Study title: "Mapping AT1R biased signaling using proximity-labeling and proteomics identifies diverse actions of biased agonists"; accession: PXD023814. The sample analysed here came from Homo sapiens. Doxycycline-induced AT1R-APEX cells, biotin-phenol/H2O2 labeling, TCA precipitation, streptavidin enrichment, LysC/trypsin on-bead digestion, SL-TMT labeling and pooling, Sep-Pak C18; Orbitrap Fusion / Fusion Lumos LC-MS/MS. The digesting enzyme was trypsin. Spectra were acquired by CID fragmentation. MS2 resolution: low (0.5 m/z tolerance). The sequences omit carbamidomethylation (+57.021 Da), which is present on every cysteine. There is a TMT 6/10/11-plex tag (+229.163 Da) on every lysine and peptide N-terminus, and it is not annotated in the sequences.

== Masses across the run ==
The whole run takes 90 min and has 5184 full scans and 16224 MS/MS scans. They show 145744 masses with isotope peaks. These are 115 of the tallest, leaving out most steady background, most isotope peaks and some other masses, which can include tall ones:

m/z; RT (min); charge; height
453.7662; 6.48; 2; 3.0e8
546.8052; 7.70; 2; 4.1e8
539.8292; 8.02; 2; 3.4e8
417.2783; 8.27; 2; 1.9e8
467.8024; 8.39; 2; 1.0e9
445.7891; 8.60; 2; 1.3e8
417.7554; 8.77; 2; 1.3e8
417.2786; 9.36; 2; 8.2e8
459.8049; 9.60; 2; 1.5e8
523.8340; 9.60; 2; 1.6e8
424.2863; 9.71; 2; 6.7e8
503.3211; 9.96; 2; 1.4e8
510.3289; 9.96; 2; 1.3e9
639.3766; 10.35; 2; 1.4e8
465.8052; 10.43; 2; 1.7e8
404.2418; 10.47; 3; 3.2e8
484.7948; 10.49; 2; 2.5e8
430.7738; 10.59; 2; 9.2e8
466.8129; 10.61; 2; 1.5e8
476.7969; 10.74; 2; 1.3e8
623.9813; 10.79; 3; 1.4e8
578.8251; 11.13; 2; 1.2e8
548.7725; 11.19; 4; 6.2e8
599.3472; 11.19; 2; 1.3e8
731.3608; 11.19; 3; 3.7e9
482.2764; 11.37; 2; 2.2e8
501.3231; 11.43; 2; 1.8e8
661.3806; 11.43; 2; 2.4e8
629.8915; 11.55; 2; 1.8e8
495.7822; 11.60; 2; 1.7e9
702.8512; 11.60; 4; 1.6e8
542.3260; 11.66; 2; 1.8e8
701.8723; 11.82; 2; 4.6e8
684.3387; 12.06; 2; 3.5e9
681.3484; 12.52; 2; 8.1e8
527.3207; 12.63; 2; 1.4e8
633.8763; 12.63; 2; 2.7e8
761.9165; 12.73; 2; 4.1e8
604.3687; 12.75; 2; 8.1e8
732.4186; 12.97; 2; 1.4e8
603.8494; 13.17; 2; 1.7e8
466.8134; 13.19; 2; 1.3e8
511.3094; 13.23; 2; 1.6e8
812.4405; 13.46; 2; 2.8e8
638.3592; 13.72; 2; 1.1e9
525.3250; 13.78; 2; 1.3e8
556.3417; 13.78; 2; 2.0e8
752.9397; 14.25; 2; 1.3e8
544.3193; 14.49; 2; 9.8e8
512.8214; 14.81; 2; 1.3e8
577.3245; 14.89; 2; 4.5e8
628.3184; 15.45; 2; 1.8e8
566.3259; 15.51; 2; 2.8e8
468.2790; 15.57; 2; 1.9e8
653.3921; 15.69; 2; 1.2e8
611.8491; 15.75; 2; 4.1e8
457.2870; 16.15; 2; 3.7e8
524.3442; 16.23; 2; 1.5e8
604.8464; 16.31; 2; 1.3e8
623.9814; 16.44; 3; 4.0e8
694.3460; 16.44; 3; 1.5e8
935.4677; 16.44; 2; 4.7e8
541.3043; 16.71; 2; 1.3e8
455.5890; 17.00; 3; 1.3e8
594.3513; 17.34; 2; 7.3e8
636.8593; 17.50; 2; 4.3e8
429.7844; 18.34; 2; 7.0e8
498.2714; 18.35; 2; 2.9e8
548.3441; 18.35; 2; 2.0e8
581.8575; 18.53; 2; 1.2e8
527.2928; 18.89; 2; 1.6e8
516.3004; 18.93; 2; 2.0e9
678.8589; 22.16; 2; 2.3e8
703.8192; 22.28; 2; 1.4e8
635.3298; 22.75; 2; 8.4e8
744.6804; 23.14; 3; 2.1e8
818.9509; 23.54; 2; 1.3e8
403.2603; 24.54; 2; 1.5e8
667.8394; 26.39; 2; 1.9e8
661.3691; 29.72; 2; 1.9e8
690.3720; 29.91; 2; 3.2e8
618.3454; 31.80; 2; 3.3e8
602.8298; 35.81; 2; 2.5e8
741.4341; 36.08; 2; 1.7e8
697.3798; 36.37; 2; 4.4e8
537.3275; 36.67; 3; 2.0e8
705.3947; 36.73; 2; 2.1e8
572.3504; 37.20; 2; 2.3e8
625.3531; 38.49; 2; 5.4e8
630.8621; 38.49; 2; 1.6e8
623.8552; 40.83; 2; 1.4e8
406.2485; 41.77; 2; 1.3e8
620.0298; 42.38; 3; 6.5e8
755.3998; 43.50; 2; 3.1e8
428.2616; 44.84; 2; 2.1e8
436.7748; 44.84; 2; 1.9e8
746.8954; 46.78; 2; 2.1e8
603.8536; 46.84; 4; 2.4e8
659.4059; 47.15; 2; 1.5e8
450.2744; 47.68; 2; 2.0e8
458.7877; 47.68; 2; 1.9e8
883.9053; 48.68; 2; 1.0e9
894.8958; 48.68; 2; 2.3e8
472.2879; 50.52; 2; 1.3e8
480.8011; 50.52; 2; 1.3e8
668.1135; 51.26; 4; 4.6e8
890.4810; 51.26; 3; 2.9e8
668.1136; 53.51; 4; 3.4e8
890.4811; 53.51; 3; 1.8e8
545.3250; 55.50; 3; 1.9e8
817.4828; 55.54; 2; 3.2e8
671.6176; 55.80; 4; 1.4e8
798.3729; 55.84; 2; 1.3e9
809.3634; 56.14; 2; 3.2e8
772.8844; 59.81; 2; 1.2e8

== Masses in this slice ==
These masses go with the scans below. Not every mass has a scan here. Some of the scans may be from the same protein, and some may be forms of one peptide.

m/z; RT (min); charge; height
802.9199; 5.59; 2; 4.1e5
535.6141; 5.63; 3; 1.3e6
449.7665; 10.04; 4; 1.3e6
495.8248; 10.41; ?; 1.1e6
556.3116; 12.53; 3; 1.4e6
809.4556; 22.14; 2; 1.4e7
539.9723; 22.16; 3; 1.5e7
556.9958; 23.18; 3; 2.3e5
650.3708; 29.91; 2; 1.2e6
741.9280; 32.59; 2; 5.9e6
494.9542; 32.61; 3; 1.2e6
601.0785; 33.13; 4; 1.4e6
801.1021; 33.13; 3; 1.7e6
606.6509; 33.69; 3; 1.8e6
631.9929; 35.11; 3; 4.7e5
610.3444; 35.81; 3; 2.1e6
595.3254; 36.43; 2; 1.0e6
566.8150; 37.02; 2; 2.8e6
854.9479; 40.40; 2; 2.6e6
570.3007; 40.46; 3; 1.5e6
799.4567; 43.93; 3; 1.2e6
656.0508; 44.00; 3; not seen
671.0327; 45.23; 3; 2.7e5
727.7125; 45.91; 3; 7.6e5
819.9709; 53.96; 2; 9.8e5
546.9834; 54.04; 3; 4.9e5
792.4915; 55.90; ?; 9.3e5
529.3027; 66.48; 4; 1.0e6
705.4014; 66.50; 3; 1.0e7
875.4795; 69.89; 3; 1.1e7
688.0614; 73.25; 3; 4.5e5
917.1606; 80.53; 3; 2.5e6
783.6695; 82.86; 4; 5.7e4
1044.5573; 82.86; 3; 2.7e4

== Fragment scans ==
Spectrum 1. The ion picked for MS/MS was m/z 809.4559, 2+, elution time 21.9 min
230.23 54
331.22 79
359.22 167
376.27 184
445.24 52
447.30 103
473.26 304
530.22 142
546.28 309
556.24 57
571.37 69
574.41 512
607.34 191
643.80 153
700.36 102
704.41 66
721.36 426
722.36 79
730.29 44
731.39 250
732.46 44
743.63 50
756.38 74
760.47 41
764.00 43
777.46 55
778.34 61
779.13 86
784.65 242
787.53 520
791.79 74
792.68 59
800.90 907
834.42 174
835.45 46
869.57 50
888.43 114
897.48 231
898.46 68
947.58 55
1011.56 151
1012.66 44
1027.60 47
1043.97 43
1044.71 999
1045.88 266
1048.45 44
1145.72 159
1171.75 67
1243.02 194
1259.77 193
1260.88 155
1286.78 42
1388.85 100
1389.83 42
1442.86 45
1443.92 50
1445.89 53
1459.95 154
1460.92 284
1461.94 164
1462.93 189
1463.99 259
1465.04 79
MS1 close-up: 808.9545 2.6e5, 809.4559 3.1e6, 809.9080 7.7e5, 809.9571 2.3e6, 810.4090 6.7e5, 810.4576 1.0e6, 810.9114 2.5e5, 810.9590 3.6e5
Peak labels: {"y1 +K": 376.27, "y2 +A": 447.30, "y3 +C": 607.34, "y4 +N": 721.36, "y5 +L": 834.42, "y6 +L": 947.58, "y7 +P": 1044.71, "y8 +T": 1145.72, "y9 +N": 1259.77, "b1 +E": 359.22, "b2 +N": 473.26, "b3 +T": 574.41, "b5 +PL": 784.65, "b6 +L": 897.48, "b7 +N": 1011.56, "b8 +C": 1171.75, "y4-17": 704.41, "y7-17": 1027.60, "b3-18": 556.24, "a1": 331.22, "a2": 445.24, "a3": 546.28, "a5": 756.38, "a6": 869.57, "y4 M+1": 722.36, "y5 M+1": 835.45, "b6 M+1": 898.46, "b7 M+1": 1012.66, "y7 M+1": 1045.88, "y9 M+1": 1260.88}
Peptide candidates:
  ENTPLLNCAK	firm
From: Ephrin-B2 (EFNB2, P52799)

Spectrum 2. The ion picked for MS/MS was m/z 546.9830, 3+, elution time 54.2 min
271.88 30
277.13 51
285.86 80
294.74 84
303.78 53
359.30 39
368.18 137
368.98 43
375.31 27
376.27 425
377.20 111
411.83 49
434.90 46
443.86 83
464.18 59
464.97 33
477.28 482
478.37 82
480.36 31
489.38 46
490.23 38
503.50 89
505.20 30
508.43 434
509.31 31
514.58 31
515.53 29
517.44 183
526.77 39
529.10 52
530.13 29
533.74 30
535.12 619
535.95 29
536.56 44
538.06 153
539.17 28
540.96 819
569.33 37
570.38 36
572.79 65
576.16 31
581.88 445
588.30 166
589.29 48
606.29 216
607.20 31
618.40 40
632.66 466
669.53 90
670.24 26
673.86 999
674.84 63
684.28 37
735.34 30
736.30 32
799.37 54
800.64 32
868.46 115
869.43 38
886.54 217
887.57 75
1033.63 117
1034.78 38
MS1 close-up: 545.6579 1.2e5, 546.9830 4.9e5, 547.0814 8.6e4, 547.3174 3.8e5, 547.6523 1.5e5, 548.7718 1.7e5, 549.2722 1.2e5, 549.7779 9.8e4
Peak labels: {"y1 +K": 376.27, "y2 +T": 477.28, "y3 +E": 606.29, "b3 +LLL": 569.33, "b6 +DDS": 886.54, "b6^2+": 443.86, "b7 +F": 1033.63, "b7^2+": 517.44, "b8^2+ +E": 581.88, "b9^2+ +T": 632.66, "y3-18": 588.30, "b6-18": 868.46, "b7-18^2+": 508.43, "parent-18^3+": 540.96, "y1 M+1": 377.20, "y3 M+1": 607.20, "b6-18 M+1": 869.43, "b6 M+1": 887.57, "b7 M+1": 1034.78}
Peptide candidates:
  LLLDDSFETK	firm
From: Phosphatidylinositol 4-phosphate 3-kinase C2 domain-containing subunit alpha (PIK3C2A, O00443)

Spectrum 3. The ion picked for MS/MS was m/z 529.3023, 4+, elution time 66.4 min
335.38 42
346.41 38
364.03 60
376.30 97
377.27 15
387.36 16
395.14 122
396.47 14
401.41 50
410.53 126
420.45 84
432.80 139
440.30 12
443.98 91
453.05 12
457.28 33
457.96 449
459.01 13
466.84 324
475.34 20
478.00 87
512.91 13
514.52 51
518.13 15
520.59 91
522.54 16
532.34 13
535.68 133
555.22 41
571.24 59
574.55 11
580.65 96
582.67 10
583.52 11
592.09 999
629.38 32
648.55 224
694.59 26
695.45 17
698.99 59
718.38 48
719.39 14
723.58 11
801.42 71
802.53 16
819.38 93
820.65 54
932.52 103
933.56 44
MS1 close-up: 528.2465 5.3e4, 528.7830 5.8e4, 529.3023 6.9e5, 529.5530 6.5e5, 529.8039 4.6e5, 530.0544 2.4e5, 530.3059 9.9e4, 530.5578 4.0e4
Peak labels: {"y1 +K": 376.30, "y4^2+ +HGV": 335.38, "y6^2+ +IG": 420.45, "y7^2+ +D": 478.00, "y8^2+ +D": 535.68, "y9^2+ +L": 592.09, "y9^3+": 395.14, "y10^2+ +I": 648.55, "y10^3+": 432.80, "y11^2+ +T": 698.99, "y12^3+ +Y": 520.59, "b3 +PID": 555.22, "b4 +Y": 718.38, "b5 +T": 819.38, "b6 +I": 932.52, "b8^2+ +LD": 580.65, "b13^2+": 820.65, "y2-18": 457.28, "b5-18": 801.42, "b9-18^2+": 629.38, "y1 M+1": 377.27, "b4 M+1": 719.39, "b5-18 M+1": 802.53, "b6 M+1": 933.56}
Peptide candidates:
  PIDYTILDDIGHGVK	firm
From: Abl interactor 2 (ABI2, Q9NYB9)

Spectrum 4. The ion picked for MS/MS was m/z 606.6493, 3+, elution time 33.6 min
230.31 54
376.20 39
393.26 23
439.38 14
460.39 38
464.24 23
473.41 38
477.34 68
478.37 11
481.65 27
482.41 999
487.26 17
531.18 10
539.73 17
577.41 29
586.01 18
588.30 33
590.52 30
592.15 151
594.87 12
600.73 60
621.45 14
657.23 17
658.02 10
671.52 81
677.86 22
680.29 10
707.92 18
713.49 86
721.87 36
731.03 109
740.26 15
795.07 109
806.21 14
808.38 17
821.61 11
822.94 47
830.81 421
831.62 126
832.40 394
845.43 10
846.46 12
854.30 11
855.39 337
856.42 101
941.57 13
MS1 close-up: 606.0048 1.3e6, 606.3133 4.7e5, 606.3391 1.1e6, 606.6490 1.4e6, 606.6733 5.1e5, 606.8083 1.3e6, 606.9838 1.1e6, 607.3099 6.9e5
Peak labels: {"y1 +K": 376.20, "y2 +T": 477.34, "y6": 941.57, "y9^2+ +LYD(na)": 677.86, "y10^2+ +A": 713.49, "b1 +Y": 393.26, "b2 +A": 464.24, "b3 +L": 577.41, "b9^2+": 671.52, "b10^2+ +T": 721.87, "y2-17": 460.39, "y3-18": 588.30, "parent-18^3+": 600.73, "y2 M+1": 478.37}
Peptide candidates:
  YALYDATYETK + a sodium ion in place of a proton (+21.982 Da) (site open)	tentative
From: Cofilin-1 (CFL1, P23528) (or a close relative), if the peptide is right

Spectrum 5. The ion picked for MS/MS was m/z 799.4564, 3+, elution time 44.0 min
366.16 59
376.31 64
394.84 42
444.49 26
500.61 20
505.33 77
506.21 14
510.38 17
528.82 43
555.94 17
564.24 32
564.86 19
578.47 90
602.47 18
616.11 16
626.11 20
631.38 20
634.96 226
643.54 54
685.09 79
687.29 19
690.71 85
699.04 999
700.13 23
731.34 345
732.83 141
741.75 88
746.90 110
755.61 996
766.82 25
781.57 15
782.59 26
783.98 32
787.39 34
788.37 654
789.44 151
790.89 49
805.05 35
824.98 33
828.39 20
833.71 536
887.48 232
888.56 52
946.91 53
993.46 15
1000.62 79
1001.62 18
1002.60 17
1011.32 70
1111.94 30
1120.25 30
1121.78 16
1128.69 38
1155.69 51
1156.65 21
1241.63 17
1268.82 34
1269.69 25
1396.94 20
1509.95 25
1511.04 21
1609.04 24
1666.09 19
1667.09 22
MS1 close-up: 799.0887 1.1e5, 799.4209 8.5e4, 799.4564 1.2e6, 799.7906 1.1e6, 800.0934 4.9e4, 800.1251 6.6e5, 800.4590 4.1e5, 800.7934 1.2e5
Peak labels: {"y1 +K": 376.31, "y2 +E": 505.33, "y4 +PE": 731.34, "y4^2+": 366.16, "y5 +G": 788.37, "y5^2+": 394.84, "y6 +V": 887.48, "y6^2+": 444.49, "y7 +L": 1000.62, "y8 +Q": 1128.69, "y9 +L": 1241.63, "b5": 828.39, "b8^2+ +NGG": 528.82, "b9 +V": 1155.69, "b9^2+": 578.47, "b10 +L": 1268.82, "b10^2+": 634.96, "b11^2+ +Q": 699.04, "b12 +L": 1509.95, "b12^2+": 755.61, "b13 +V": 1609.04, "b13^2+": 805.05, "b14^2+ +G": 833.71, "b17^2+ +PEE": 1011.32, "b12-17^2+ or b12-18^2+": 746.90, "y2 M+1": 506.21, "y5 M+1": 789.44, "y6 M+1": 888.56, "y7 M+1": 1001.62, "b9 M+1": 1156.65, "b10 M+1": 1269.69, "b12 M+1": 1511.04}
Peptide candidates:
  RELAENGGVLQLVGPEEK	firm
From: NHS-like protein 3 (NHSL3, Q9P206)

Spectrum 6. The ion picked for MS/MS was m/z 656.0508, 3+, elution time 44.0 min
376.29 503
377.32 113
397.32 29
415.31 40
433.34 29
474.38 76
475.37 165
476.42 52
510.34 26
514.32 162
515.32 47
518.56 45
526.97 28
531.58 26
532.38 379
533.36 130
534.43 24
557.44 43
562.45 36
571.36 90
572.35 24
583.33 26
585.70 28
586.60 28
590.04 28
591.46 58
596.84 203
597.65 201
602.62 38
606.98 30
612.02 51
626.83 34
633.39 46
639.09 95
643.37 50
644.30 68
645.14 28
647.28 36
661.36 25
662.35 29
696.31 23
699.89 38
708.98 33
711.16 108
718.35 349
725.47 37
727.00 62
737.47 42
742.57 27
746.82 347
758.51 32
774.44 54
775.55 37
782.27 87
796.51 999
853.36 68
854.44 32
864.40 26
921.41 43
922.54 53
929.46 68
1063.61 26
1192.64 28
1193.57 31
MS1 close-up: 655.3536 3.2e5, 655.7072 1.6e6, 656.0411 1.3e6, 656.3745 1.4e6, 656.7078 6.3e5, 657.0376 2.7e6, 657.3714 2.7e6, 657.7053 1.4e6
Peak labels: {"y1 +K": 376.29, "y2 +V": 475.37, "y3 +G": 532.38, "y4 +E": 661.36, "y5 +L": 774.44, "y8^2+ +PLE": 557.44, "y13^2+": 727.00, "b2 +GQ": 415.31, "b3 +V": 514.32, "b4 +G": 571.36, "b6 +PG": 725.47, "b7 +A": 796.51, "b10 +GPL": 1063.61, "b11 +E": 1192.64, "b11^2+": 596.84, "b13^2+ +LE": 718.35, "b14^2+ +G": 746.82, "y4-18": 643.37, "y1 M+1": 377.32, "y2 M+1": 476.42, "y3 M+1": 533.36, "b4 M+1": 572.35}
Peptide candidates:
  GQVGPGAGPLELEGVK	firm
From: Vasorin (VASN, Q6EMK4)

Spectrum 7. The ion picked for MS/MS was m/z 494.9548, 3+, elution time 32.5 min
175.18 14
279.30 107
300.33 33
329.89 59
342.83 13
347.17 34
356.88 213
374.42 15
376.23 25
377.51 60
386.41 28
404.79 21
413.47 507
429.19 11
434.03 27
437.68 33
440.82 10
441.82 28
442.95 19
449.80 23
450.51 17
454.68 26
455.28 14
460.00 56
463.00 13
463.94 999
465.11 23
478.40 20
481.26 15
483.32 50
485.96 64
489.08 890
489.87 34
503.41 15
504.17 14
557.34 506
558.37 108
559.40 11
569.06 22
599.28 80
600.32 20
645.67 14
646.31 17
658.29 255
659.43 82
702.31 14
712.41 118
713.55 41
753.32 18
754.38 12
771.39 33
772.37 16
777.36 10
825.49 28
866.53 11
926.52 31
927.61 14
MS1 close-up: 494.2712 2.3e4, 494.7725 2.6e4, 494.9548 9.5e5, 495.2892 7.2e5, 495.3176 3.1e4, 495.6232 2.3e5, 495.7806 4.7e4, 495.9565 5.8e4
Peak labels: {"y3 +GDR": 347.17, "y5 +PL": 557.34, "y5^2+": 279.30, "y6 +T": 658.29, "y6^2+": 329.89, "y7 +L": 771.39, "y7^2+": 386.41, "b4": 599.28, "b5 +I": 712.41, "b5^2+": 356.88, "b6 +L": 825.49, "b6^2+": 413.47, "b7 +T": 926.52, "b7^2+": 463.94, "b9^2+ +PL": 569.06, "parent-18^3+": 489.08, "y5 M+1": 558.37, "b4 M+1": 600.32, "y6 M+1": 659.43, "b5 M+1": 713.55, "y7 M+1": 772.37, "b7 M+1": 927.61}
Peptide candidates:
  SGPQILTPLGDR	firm
From: NHS-like protein 3 (NHSL3, Q9P206)

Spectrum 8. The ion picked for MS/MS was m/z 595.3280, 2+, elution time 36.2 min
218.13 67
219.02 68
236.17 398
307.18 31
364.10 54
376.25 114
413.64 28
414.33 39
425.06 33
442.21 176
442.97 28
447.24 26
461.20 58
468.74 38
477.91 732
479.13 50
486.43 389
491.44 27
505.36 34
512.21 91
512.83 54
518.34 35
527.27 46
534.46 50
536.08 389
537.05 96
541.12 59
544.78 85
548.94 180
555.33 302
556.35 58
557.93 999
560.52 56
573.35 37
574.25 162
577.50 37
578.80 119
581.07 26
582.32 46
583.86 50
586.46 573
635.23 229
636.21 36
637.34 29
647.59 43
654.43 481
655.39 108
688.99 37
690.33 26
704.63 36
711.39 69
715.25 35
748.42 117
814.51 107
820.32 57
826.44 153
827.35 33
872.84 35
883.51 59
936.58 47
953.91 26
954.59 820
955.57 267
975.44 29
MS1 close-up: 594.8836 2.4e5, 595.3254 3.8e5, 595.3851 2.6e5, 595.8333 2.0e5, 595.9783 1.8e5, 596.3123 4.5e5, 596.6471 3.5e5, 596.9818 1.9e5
Peak labels: {"y2 +CG": 236.17, "y3 +A": 307.18, "y4 +G": 364.10, "y6 +GD": 536.08, "y7 +V": 635.23, "y8 +I": 748.42, "b2 +LV": 442.21, "b3 +I": 555.33, "b4 +V": 654.43, "b5 +G": 711.39, "b6 +D": 826.44, "b7 +G": 883.51, "b8 +A": 954.59, "b8-18": 936.58, "a2": 414.33, "a3": 527.27, "parent-18^2+": 586.46, "y6 M+1": 537.05, "b3 M+1": 556.35, "y7 M+1": 636.21, "b4 M+1": 655.39, "b6 M+1": 827.35, "b8 M+1": 955.57}
Peptide candidates:
  LVIVGDGACG	firm
From: Transforming protein RhoA (RHOA, P61586) (or a close relative)

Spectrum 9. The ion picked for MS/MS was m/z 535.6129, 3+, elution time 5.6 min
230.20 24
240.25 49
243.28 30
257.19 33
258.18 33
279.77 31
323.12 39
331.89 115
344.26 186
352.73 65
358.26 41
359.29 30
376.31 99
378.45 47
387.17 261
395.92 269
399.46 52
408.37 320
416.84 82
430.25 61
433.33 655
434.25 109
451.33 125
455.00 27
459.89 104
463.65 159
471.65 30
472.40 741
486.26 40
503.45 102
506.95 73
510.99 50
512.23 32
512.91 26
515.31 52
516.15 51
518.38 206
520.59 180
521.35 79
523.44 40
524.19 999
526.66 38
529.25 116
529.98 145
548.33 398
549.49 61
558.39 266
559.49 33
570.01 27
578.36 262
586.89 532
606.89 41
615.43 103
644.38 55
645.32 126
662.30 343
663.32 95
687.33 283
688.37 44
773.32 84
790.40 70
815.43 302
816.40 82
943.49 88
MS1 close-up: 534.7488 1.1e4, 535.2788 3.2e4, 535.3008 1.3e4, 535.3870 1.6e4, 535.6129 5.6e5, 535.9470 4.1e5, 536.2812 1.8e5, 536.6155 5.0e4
Peak labels: {"y1 +K": 376.31, "y2 +G": 433.33, "y3 +D": 548.33, "y4 +N": 662.30, "y4^2+": 331.89, "y5 +Q": 790.40, "y5^2+": 395.92, "y6^2+ +Q": 459.89, "y7^2+ +E": 524.19, "b2 +EA": 430.25, "b3 +Q": 558.39, "b4 +E": 687.33, "b5 +Q": 815.43, "b5^2+": 408.37, "b6 +Q": 943.49, "b6^2+": 472.40, "b7^2+ +N": 529.25, "b8^2+ +D": 586.89, "y1-18": 358.26, "y4-18": 644.38, "y4-17": 645.32, "y2 M+1": 434.25, "y3 M+1": 549.49, "b3 M+1": 559.49, "y4 M+1": 663.32, "b4 M+1": 688.37, "b5 M+1": 816.40}
Peptide candidates:
  EAQEQQNDGK	firm
From: Roundabout homolog 1 (ROBO1, Q9Y6N7)

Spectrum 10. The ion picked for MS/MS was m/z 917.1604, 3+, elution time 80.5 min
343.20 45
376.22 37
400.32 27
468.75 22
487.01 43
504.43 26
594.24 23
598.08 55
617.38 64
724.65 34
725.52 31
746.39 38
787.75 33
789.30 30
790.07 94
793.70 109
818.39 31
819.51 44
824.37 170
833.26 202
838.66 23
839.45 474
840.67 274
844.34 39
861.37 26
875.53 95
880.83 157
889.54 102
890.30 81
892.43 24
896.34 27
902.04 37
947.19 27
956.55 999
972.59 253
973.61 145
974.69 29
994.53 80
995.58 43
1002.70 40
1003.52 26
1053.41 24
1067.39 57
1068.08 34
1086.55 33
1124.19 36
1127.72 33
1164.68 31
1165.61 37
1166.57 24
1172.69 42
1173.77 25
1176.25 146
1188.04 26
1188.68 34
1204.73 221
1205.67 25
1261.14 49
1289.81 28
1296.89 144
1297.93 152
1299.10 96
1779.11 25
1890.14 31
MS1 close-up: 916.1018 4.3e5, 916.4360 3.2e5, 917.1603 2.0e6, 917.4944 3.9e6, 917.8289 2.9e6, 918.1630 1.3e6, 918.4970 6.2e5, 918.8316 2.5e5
Peak labels: {"y1 +K": 376.22, "y2 +Q": 504.43, "y3 +L": 617.38, "y4 +E": 746.39, "y5 +E": 875.53, "y6 +P": 972.59, "y8 +SL": 1172.69, "y11^2+ +VYE(na)": 793.70, "b1 +L": 343.20, "b2 +G": 400.32, "b7": 839.45, "b10 +PVE": 1164.68, "b13^2+ +VYE(na)": 789.30, "b14^2+ +S": 833.26, "b15^2+ +L": 889.54, "b17^2+ +PE": 1002.70, "b14-18^2+ or b14-17^2+": 824.37, "b15-18^2+ or b15-17^2+": 880.83, "y6 M+1": 973.61, "y8 M+1": 1173.77}
Peptide candidates:
  LGPGGLDPVEVYESLPEELQK with a sodium ion in place of a proton (+21.982 Da) (unlocalised)	good
From: Hsp90 co-chaperone Cdc37 (CDC37, Q16543)

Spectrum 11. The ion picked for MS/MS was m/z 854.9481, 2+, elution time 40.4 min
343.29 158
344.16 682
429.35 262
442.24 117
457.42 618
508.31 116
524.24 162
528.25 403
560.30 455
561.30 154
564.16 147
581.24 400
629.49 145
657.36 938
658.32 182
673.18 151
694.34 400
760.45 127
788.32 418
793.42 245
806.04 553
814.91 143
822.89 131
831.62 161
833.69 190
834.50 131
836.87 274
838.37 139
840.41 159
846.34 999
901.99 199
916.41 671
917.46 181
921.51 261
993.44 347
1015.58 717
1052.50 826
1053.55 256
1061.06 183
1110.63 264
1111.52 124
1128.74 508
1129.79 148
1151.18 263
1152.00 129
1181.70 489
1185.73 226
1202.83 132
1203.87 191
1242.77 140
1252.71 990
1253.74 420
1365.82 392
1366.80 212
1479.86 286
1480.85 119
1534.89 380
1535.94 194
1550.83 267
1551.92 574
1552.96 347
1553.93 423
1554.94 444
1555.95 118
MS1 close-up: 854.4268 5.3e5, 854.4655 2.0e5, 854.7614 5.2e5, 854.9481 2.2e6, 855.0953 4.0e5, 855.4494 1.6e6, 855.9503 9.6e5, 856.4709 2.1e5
Peak labels: {"y4": 524.24, "y5 +G": 581.24, "y6 +L": 694.34, "y7 +V": 793.42, "y8 +Q": 921.51, "y9 +M": 1052.50, "y10 +E": 1181.70, "y11 +A": 1252.71, "y12 +I": 1365.82, "b1 +N": 344.16, "b2 +I": 457.42, "b3 +A": 528.25, "b4 +E": 657.36, "b5 +M": 788.32, "b6 +Q": 916.41, "b7 +V": 1015.58, "b8 +L": 1128.74, "b9 +G": 1185.73, "b10 +G": 1242.77, "b12 +YE": 1534.89, "y5-17": 564.16, "b8-18": 1110.63, "a2": 429.35, "a4": 629.49, "a5": 760.45, "parent-18^2+": 846.34, "b4 M+1": 658.32, "b6 M+1": 917.46, "y9 M+1": 1053.55, "b8-18 M+1": 1111.52, "b8 M+1": 1129.79, "y11 M+1": 1253.74, "y12 M+1": 1366.80, "b12 M+1": 1535.94}
Peptide candidates:
  NIAEMQVLGGYER	firm
From: Roundabout homolog 1 (ROBO1, Q9Y6N7)

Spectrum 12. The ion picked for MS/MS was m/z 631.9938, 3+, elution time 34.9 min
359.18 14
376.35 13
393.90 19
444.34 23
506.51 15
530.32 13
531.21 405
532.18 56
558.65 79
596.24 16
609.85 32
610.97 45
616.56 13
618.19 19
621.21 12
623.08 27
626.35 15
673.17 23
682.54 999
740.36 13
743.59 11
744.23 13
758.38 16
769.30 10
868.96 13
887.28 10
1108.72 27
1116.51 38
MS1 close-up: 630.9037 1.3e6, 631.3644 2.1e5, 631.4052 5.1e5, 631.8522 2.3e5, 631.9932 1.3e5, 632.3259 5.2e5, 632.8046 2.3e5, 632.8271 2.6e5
Peak labels: {"y9": 1108.72, "b3 +ADD": 531.21, "y5 or y11^2+": 682.54, "b3 M+1": 532.18}
Peptide candidates:
  ADDVRPEVTWSFSR	good
From: Prostaglandin F2 receptor negative regulator (PTGFRN, Q9P2B2)

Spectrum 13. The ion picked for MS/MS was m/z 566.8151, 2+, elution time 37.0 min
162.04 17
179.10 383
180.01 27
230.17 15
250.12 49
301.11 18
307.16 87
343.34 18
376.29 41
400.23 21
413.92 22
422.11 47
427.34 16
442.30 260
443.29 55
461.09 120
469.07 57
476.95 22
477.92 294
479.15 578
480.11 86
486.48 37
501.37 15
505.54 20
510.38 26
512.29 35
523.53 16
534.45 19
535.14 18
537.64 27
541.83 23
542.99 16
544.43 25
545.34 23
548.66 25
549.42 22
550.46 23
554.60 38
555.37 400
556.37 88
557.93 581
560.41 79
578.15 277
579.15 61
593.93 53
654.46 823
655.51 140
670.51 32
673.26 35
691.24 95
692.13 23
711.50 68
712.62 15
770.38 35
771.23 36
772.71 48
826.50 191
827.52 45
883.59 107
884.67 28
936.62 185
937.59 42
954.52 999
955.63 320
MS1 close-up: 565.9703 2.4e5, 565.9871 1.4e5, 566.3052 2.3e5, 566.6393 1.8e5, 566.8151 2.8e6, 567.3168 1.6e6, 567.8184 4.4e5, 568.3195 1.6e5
Compared with scan 8, the neutral mass is about 57.03 Da lighter. Recurring here: that scan's b2, b3, b4, b5, b6, b7 and b8. Shifted by that mass: that scan's y2 to 179.10 (y1 here), y3 to 250.12 (y2 here), y4 to 307.16 (y3 here), y6 to 479.15 (y5 here), y7 to 578.15 (y6 here).
Peak labels: {"y1 +C": 179.10, "y2 +A": 250.12, "y3 +G": 307.16, "y4 +D": 422.11, "y5 +G": 479.15, "y6 +V": 578.15, "y7 +I": 691.24, "b2 +LV": 442.30, "b3 +I": 555.37, "b4 +V": 654.46, "b5 +G": 711.50, "b6 +D": 826.50, "b7 +G": 883.59, "b8 +A": 954.52, "y5-18": 461.09, "y7-18": 673.26, "b8-18": 936.62, "parent-18^2+": 557.93, "b2 M+1": 443.29, "y5 M+1": 480.11, "b3 M+1": 556.37, "y6 M+1": 579.15, "b4 M+1": 655.51, "y7 M+1": 692.13, "b5 M+1": 712.62, "b6 M+1": 827.52, "b7 M+1": 884.67, "b8-18 M+1": 937.59, "b8 M+1": 955.63}
Peptide candidates:
  LVIVGDGAC	firm
From: Transforming protein RhoA (RHOA, P61586) (or a close relative)

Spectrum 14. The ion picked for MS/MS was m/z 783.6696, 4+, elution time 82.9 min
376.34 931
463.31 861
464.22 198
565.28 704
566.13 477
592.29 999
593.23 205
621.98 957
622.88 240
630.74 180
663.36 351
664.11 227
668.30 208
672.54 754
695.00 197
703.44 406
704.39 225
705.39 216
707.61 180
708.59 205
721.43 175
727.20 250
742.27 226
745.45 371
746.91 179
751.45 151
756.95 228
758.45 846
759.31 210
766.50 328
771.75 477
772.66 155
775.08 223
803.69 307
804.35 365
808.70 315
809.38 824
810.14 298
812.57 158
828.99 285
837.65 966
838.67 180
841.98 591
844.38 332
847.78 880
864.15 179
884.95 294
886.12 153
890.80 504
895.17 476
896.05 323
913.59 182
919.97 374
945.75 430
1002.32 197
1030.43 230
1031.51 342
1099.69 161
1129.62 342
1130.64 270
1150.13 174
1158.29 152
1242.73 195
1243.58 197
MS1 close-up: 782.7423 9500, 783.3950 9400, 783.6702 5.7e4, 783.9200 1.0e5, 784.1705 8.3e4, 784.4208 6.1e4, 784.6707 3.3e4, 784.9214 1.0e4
Peak labels: {"y1 +K": 376.34, "y2 +S": 463.31, "y3 +E": 592.29, "y10^2+": 703.44, "y12^2+ +PN": 809.38, "y13^2+ +G": 837.65, "y14^2+ +D": 895.17, "y15^2+ +T": 945.75, "y16^2+ +L": 1002.32, "b5": 844.38, "b6 +W": 1030.43, "b7 +V": 1129.62, "b8 +L": 1242.73, "b11^2+ +TDG": 758.45, "b13^2+ +PN": 864.15, "y2 M+1": 464.22, "y3 M+1": 593.23, "b7 M+1": 1130.64}
Peptide candidates:
  EEDLQWVLTDGPNPPYMVLLESK	good
From: Nicastrin (NCSTN, Q92542)

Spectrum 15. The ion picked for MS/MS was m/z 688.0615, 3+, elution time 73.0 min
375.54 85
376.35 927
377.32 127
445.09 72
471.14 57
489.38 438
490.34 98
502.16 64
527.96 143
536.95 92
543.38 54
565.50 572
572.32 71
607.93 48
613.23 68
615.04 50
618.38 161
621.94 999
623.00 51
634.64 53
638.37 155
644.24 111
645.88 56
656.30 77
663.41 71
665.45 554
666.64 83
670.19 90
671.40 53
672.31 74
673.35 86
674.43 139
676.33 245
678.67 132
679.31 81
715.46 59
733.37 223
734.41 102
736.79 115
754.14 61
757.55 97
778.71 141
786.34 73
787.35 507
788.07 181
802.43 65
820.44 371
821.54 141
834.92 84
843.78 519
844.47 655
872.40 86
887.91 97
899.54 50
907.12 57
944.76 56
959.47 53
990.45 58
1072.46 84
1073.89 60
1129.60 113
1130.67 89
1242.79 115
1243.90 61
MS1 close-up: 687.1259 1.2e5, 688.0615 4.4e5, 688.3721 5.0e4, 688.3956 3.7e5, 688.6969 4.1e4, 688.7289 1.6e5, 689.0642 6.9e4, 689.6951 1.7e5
Peak labels: {"y1 +K": 376.35, "y2 +L": 489.38, "y3 +E": 618.38, "y4 +D": 733.37, "y5 +S": 820.44, "y7 +GI": 990.45, "b5": 757.55, "b6 +D": 872.40, "b7 +S": 959.47, "b8 +L": 1072.46, "b8^2+": 536.95, "b9 +G": 1129.60, "b9^2+": 565.50, "b10 +I": 1242.79, "b10^2+": 621.94, "b11^2+ +S": 665.45, "b13^2+ +DE": 787.35, "b14^2+ +L": 843.78, "y4-18": 715.46, "y5-18": 802.43, "b8-18^2+": 527.96, "b14-18^2+": 834.92, "b4 or y10-18^2+": 644.24, "y1 M+1": 377.32, "y2 M+1": 490.34, "y4 M+1": 734.41, "y5 M+1": 821.54, "b9 M+1": 1130.67, "b10 M+1": 1243.90}
Peptide candidates:
  IEATLDSLGISDELK	firm
From: Tyrosine-protein kinase receptor TYRO3 (TYRO3, Q06418)

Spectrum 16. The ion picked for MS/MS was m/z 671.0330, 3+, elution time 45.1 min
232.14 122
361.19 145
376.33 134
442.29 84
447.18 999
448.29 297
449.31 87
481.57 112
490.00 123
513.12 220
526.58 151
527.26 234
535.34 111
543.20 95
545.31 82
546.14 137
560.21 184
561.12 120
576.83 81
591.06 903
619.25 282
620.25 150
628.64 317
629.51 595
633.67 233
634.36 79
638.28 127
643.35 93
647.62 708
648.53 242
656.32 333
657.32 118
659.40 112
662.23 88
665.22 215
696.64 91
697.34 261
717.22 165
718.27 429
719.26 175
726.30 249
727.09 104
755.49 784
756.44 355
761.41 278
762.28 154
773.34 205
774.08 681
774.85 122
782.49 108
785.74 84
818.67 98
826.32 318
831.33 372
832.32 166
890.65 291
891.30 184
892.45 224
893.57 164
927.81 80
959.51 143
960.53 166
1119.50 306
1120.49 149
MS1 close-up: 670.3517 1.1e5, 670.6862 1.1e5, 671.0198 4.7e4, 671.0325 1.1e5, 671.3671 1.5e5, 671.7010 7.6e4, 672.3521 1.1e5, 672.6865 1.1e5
Peak labels: {"y2 +GR": 232.14, "y3 +E": 361.19, "y5 +EE": 619.25, "y6 +V": 718.27, "y7 +L": 831.33, "y8 +Q": 959.51, "y9 +C": 1119.50, "y9^2+": 560.21, "y10^2+ +H": 628.64, "b2 +LV": 442.29, "b4 +TL": 656.32, "b5 +V": 755.49, "b6 +H": 892.45, "b7^2+ +C": 527.26, "b8^2+ +Q": 591.06, "b9^2+ +L": 647.62, "b10^2+ +V": 697.34, "b11^2+ +E": 761.41, "b13^2+ +EE": 890.65, "parent-18^3+": 665.22, "y5 M+1": 620.25, "b4 M+1": 657.32, "y6 M+1": 719.26, "b5 M+1": 756.44, "y7 M+1": 832.32, "b6 M+1": 893.57, "y9 M+1": 1120.49}
Peptide candidates:
  LVTLVHCQLVEEEGR	firm
From: Roquin-1 (RC3H1, Q5TC82)

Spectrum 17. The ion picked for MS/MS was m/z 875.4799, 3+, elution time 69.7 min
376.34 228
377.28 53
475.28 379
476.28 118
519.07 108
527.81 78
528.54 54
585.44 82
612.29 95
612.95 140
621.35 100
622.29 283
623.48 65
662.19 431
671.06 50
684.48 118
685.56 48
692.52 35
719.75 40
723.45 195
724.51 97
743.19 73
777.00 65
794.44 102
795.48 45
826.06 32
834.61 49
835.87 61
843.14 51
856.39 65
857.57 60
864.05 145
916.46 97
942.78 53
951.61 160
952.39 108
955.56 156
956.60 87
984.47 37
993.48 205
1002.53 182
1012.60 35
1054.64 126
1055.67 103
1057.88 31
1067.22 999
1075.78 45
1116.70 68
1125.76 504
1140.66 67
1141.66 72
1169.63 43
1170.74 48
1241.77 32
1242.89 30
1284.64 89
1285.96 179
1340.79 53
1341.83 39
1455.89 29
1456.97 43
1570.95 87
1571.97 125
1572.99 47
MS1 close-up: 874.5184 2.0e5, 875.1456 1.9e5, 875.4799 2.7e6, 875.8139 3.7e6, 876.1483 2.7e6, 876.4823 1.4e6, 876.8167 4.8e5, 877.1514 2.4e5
Peak labels: {"y1 +K": 376.34, "y2 +V": 475.28, "y3 +F": 622.29, "y4 +T": 723.45, "y5 +A": 794.44, "y7 +PY": 1054.64, "y7^2+": 527.81, "y8 +D": 1169.63, "y9 +D": 1284.64, "y10^2+ +V": 692.52, "b4": 684.48, "b6 +GD": 856.39, "b7 +V": 955.56, "b8 +G": 1012.60, "b9 +Q": 1140.66, "b10 +T": 1241.77, "b10^2+": 621.35, "b11 +V": 1340.79, "b11^2+": 671.06, "b12 +D": 1455.89, "b13 +D": 1570.95, "b14^2+ +P": 834.61, "b15^2+ +Y": 916.46, "b16^2+ +A": 951.61, "b18^2+ +TF": 1075.78, "b10-18^2+": 612.29, "b11-18^2+": 662.19, "b13-18^2+": 777.00, "b3 or y8^2+": 585.44, "b17-18^2+ or b17-17^2+": 993.48, "y1 M+1": 377.28, "y2 M+1": 476.28, "y3 M+1": 623.48, "b4 M+1": 685.56, "y4 M+1": 724.51, "y5 M+1": 795.48, "b7 M+1": 956.60, "y7 M+1": 1055.67, "b10 M+1": 1242.89, "b11 M+1": 1341.83}
Peptide candidates:
  EILVGDVGQTVDDPYATFVK	firm
From: Cofilin-1 (CFL1, P23528)

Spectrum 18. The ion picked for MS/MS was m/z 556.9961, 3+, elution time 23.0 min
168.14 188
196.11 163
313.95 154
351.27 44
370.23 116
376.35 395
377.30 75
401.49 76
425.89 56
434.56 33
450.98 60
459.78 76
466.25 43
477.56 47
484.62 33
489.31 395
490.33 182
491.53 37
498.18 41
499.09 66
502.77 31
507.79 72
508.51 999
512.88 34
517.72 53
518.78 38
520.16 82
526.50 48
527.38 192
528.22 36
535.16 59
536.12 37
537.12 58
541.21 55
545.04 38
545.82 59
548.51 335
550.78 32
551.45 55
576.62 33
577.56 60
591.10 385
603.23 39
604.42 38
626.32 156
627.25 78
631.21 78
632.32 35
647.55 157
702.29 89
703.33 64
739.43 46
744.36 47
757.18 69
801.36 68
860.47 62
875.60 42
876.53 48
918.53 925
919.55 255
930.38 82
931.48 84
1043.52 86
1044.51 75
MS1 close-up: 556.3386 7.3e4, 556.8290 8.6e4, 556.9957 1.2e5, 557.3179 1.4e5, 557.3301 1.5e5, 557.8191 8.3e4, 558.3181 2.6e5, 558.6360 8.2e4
Peak labels: {"y1 +K": 376.35, "y2 +I": 489.31, "y3 +H": 626.32, "y3^2+": 313.95, "y4 +L": 739.43, "y4^2+": 370.23, "y7^2+ +AVE": 520.16, "b4": 631.21, "b5 +A": 702.29, "b6 +V": 801.36, "b7 +E": 930.38, "b8 +L": 1043.52, "b9^2+ +H": 591.10, "b10^2+ +I": 647.55, "b3-18": 498.18, "y1 M+1": 377.30, "y3 M+1": 627.25, "b4 M+1": 632.32}
Peptide candidates:
  TANDAVELHIK	firm
From: Prostaglandin F2 receptor negative regulator (PTGFRN, Q9P2B2)

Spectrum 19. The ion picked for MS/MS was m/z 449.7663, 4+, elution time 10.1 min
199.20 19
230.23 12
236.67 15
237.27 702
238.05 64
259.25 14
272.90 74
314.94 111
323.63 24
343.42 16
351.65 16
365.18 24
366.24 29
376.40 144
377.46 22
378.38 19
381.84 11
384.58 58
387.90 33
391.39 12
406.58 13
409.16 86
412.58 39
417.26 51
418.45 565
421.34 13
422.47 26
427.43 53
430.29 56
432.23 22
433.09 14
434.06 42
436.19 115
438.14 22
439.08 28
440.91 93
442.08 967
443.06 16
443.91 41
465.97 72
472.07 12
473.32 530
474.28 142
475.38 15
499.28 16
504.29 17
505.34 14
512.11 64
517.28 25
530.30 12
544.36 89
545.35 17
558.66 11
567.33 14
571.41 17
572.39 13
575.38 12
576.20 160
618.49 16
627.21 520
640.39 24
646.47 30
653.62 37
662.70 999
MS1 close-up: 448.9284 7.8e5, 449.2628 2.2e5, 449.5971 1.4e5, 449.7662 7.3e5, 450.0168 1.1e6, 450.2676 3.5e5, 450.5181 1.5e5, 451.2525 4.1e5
Peak labels: {"y1 +K": 376.40, "y2 +P": 473.32, "y2^2+": 237.27, "y3 +A": 544.36, "y8^2+": 576.20, "y9^2+ +E": 640.39, "b2 +SI": 430.29, "b3 +S": 517.28, "b4 +E": 646.47, "b6^2+ +QR": 465.97, "b9^2+ +PPQ": 627.21, "b10^2+ +A": 662.70, "y1 M+1": 377.46, "y2 M+1": 474.28, "y3 M+1": 545.35}
Peptide candidates:
  SISEQRPPQAPK	firm
From: NHS-like protein 3 (NHSL3, Q9P206)

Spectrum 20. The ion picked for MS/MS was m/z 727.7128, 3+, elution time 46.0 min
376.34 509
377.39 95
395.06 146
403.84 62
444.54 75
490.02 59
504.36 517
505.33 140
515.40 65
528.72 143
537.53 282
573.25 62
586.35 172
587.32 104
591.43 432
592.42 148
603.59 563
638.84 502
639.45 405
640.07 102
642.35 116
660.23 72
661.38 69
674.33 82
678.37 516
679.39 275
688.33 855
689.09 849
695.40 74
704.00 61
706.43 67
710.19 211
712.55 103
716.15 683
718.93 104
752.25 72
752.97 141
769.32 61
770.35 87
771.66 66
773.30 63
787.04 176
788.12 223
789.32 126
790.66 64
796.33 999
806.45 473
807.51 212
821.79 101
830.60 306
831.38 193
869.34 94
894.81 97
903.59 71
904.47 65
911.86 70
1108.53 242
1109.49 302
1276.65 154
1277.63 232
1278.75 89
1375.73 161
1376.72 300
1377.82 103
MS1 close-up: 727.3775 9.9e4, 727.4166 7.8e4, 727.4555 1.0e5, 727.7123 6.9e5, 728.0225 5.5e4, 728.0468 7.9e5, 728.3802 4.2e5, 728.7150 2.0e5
Peak labels: {"y1 +K": 376.34, "y2 +Q": 504.36, "y3 +S": 591.43, "y4 +S": 678.37, "y5 +Q": 806.45, "y5^2+": 403.84, "y8^2+ +PAV": 537.53, "y11^2+ +DDD": 710.19, "b2 +WV": 515.40, "b7": 1108.53, "b8^2+ +P": 603.59, "b9 +A": 1276.65, "b9^2+": 638.84, "b10 +V": 1375.73, "b10^2+": 688.33, "b11^2+ +Q": 752.25, "b12^2+ +S": 796.33, "b14^2+ +SQ": 903.59, "b12-18^2+": 787.04, "b13-18^2+": 830.60, "y1 M+1": 377.39, "y2 M+1": 505.33, "y3 M+1": 592.42, "y4 M+1": 679.39, "y5 M+1": 807.51}
Peptide candidates:
  WVTFDDDPAVQSSQK	firm
From: Stonin-1 (STON1, Q9Y6Q2)

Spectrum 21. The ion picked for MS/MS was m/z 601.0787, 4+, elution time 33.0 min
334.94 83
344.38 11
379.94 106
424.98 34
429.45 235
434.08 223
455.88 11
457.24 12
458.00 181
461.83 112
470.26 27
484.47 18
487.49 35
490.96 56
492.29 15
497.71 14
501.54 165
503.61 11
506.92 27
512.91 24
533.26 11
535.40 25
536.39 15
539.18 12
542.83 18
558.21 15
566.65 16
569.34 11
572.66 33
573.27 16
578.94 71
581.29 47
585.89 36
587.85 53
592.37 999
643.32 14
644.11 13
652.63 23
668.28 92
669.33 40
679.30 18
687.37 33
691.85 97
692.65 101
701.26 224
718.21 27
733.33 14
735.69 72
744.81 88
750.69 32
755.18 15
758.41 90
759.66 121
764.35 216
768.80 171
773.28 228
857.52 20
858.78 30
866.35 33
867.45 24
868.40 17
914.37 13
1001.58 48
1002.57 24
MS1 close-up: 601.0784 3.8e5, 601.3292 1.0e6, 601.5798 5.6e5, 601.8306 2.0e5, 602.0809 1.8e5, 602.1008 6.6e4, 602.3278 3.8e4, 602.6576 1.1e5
Peak labels: {"y4": 470.26, "y6 +PT": 668.28, "y6^2+": 334.94, "y8 +PT": 866.35, "y8^2+": 434.08, "y13^2+": 652.63, "y14^2+ +P": 701.26, "y15^2+ +S": 744.81, "y16^2+ +G": 773.28, "b3 +GSL": 487.49, "b5 +AE": 687.37, "b6 +A": 758.41, "b6^2+": 379.94, "b7^2+ +V": 429.45, "b8^2+ +G": 458.00, "b9 +S": 1001.58, "b9^2+": 501.54, "b15^2+": 768.80, "y14-18^2+": 691.85, "b15-18^2+": 759.66, "y16-17^2+ or y16-18^2+": 764.35, "b9 M+1": 1002.57}
Peptide candidates:
  GSLAEAVGSPPPAATPTPTPPTR	firm
From: Epsin-1 (EPN1, Q9Y6I3)

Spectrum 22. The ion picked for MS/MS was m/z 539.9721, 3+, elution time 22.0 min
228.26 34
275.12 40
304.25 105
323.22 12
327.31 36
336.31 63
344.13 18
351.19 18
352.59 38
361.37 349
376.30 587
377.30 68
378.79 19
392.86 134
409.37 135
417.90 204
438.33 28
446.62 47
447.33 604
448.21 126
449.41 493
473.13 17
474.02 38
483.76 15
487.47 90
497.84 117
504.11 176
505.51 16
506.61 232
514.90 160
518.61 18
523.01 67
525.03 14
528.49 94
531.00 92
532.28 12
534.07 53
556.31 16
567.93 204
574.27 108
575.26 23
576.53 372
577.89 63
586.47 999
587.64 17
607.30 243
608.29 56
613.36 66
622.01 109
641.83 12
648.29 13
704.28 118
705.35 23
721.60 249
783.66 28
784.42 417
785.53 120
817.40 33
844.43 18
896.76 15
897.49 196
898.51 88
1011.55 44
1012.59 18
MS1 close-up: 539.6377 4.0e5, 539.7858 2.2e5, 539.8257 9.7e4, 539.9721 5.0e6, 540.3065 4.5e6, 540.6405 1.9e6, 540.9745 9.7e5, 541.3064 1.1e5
Same neutral mass as scan 1, in a different charge state and at about the same time. The peaks in common include scan 1's b3, b5, b6, b7, y1, y2 and y3.
Peak labels: {"y1 +K": 376.30, "y2 +A": 447.33, "y3 +C": 607.30, "y3^2+": 304.25, "y4^2+ +N": 361.37, "y5^2+ +L": 417.90, "y7^2+ +PL": 523.01, "b3 +ENT": 574.27, "b5 +PL": 784.42, "b5^2+": 392.86, "b6 +L": 897.49, "b6^2+": 449.41, "b7 +N": 1011.55, "b7^2+": 506.61, "b8^2+ +C": 586.47, "y4-17": 704.28, "y5-17": 817.40, "b9^2+ or y9-17^2+": 622.01, "parent-18^3+": 534.07, "y1 M+1": 377.30, "y2 M+1": 448.21, "b3 M+1": 575.26, "y3 M+1": 608.29, "y4-17 M+1": 705.35, "b5 M+1": 785.53, "b6 M+1": 898.51, "b7 M+1": 1012.59}
Peptide candidates:
  ENTPLLNCAK	firm
From: Ephrin-B2 (EFNB2, P52799)

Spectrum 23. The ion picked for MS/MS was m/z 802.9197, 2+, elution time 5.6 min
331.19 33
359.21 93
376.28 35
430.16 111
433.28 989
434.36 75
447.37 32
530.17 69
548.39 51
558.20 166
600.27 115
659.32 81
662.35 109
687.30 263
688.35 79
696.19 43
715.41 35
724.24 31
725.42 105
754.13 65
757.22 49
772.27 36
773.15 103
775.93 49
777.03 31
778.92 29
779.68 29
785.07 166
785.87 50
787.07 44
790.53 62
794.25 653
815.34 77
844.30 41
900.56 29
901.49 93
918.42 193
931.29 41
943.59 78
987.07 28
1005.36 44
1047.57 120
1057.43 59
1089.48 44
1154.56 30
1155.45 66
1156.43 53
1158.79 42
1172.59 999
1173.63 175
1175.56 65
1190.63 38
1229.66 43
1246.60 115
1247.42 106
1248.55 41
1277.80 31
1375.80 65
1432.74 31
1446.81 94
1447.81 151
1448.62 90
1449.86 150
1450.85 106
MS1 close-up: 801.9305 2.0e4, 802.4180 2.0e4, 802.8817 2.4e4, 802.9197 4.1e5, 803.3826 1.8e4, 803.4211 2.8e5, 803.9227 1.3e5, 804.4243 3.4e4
The same neutral mass as scan 9, in a different charge state and at about the same time. Recurring here: scan 9's b4, b5, b6, y1, y2, y3, y4 and y5.
Peak labels: {"y1 +K": 376.28, "y2 +G": 433.28, "y3 +D": 548.39, "y4 +N": 662.35, "y5 +Q": 790.53, "y6 +Q": 918.42, "y7 +E": 1047.57, "y8 +Q": 1175.56, "y9 +A": 1246.60, "b1 +E": 359.21, "b2 +A": 430.16, "b3 +Q": 558.20, "b4 +E": 687.30, "b5 +Q": 815.34, "b6 +Q": 943.59, "b7 +N": 1057.43, "b8 +D": 1172.59, "y6-18": 900.56, "y6-17": 901.49, "b8-18": 1154.56, "b8-17": 1155.45, "a1": 331.19, "a4": 659.32, "parent-18^2+": 794.25, "y2 M+1": 434.36, "b4 M+1": 688.35, "b8-17 M+1": 1156.43, "b8 M+1": 1173.63, "y9 M+1": 1247.42}
Peptide candidates:
  EAQEQQNDGK	firm
From: Roundabout homolog 1 (ROBO1, Q9Y6N7)

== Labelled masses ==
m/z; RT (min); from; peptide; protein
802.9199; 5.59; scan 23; EAQEQQNDGK; ROBO1
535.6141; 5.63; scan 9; EAQEQQNDGK; ROBO1
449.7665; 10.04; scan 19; SISEQRPPQAPK; NHSL3
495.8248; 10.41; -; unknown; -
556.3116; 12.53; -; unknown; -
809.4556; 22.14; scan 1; ENTPLLNCAK; EFNB2
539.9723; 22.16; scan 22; ENTPLLNCAK; EFNB2
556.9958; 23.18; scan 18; TANDAVELHIK; PTGFRN
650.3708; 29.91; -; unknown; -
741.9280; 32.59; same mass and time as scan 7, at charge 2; SGPQILTPLGDR; NHSL3
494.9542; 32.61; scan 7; SGPQILTPLGDR; NHSL3
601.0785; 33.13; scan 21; GSLAEAVGSPPPAATPTPTPPTR; EPN1
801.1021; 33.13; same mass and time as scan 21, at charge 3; GSLAEAVGSPPPAATPTPTPPTR; EPN1
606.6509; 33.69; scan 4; YALYDATYETK with a sodium ion in place of a proton (+21.982 Da) (unlocalised) (only a guess); CFL1 (or a close relative), if the peptide is right
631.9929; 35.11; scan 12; ADDVRPEVTWSFSR; PTGFRN
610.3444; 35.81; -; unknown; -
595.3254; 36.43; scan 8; LVIVGDGACG; RHOA (or a close relative)
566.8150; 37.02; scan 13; LVIVGDGAC; RHOA (or a close relative)
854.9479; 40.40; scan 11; NIAEMQVLGGYER; ROBO1
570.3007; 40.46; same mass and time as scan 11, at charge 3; NIAEMQVLGGYER; ROBO1
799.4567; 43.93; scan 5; RELAENGGVLQLVGPEEK; NHSL3
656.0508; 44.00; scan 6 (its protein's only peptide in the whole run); GQVGPGAGPLELEGVK; VASN (rests on one peptide)
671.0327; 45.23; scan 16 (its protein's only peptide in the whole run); LVTLVHCQLVEEEGR; RC3H1 (rests on one peptide)
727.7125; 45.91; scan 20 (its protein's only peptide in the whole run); WVTFDDDPAVQSSQK; STON1 (rests on one peptide)
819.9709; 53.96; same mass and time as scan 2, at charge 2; LLLDDSFETK; PIK3C2A
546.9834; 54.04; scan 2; LLLDDSFETK; PIK3C2A
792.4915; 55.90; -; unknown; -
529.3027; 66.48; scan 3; PIDYTILDDIGHGVK; ABI2
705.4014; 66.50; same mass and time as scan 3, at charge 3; PIDYTILDDIGHGVK; ABI2
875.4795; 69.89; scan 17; EILVGDVGQTVDDPYATFVK; CFL1
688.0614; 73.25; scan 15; IEATLDSLGISDELK; TYRO3
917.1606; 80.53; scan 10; LGPGGLDPVEVYESLPEELQK, carrying a sodium ion in place of a proton (+21.982 Da) at an undetermined site; CDC37
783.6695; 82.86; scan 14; EEDLQWVLTDGPNPPYMVLLESK; NCSTN
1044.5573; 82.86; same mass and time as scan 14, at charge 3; EEDLQWVLTDGPNPPYMVLLESK; NCSTN

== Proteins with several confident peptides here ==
- Scans 5, 7 and 19: 3 peptides of NHS-like protein 3 (NHSL3, Q9P206). These scans cover residues 587-598, 946-957 and 1005-1022 of its 1035 residues.
- Scans 8 and 13: 2 peptides of Transforming protein RhoA (RHOA, P61586). These scans cover residues 8-17 of its 193 residues. Each could also come from a close relative.
- Scans 9, 11 and 23: 2 peptides of Roundabout homolog 1 (ROBO1, Q9Y6N7). These scans cover residues 1552-1561 and 1626-1638 of its 1651 residues.
- Scans 12 and 18: 2 peptides of Prostaglandin F2 receptor negative regulator (PTGFRN, Q9P2B2). These scans cover residues 97-107 and 306-319 of its 879 residues.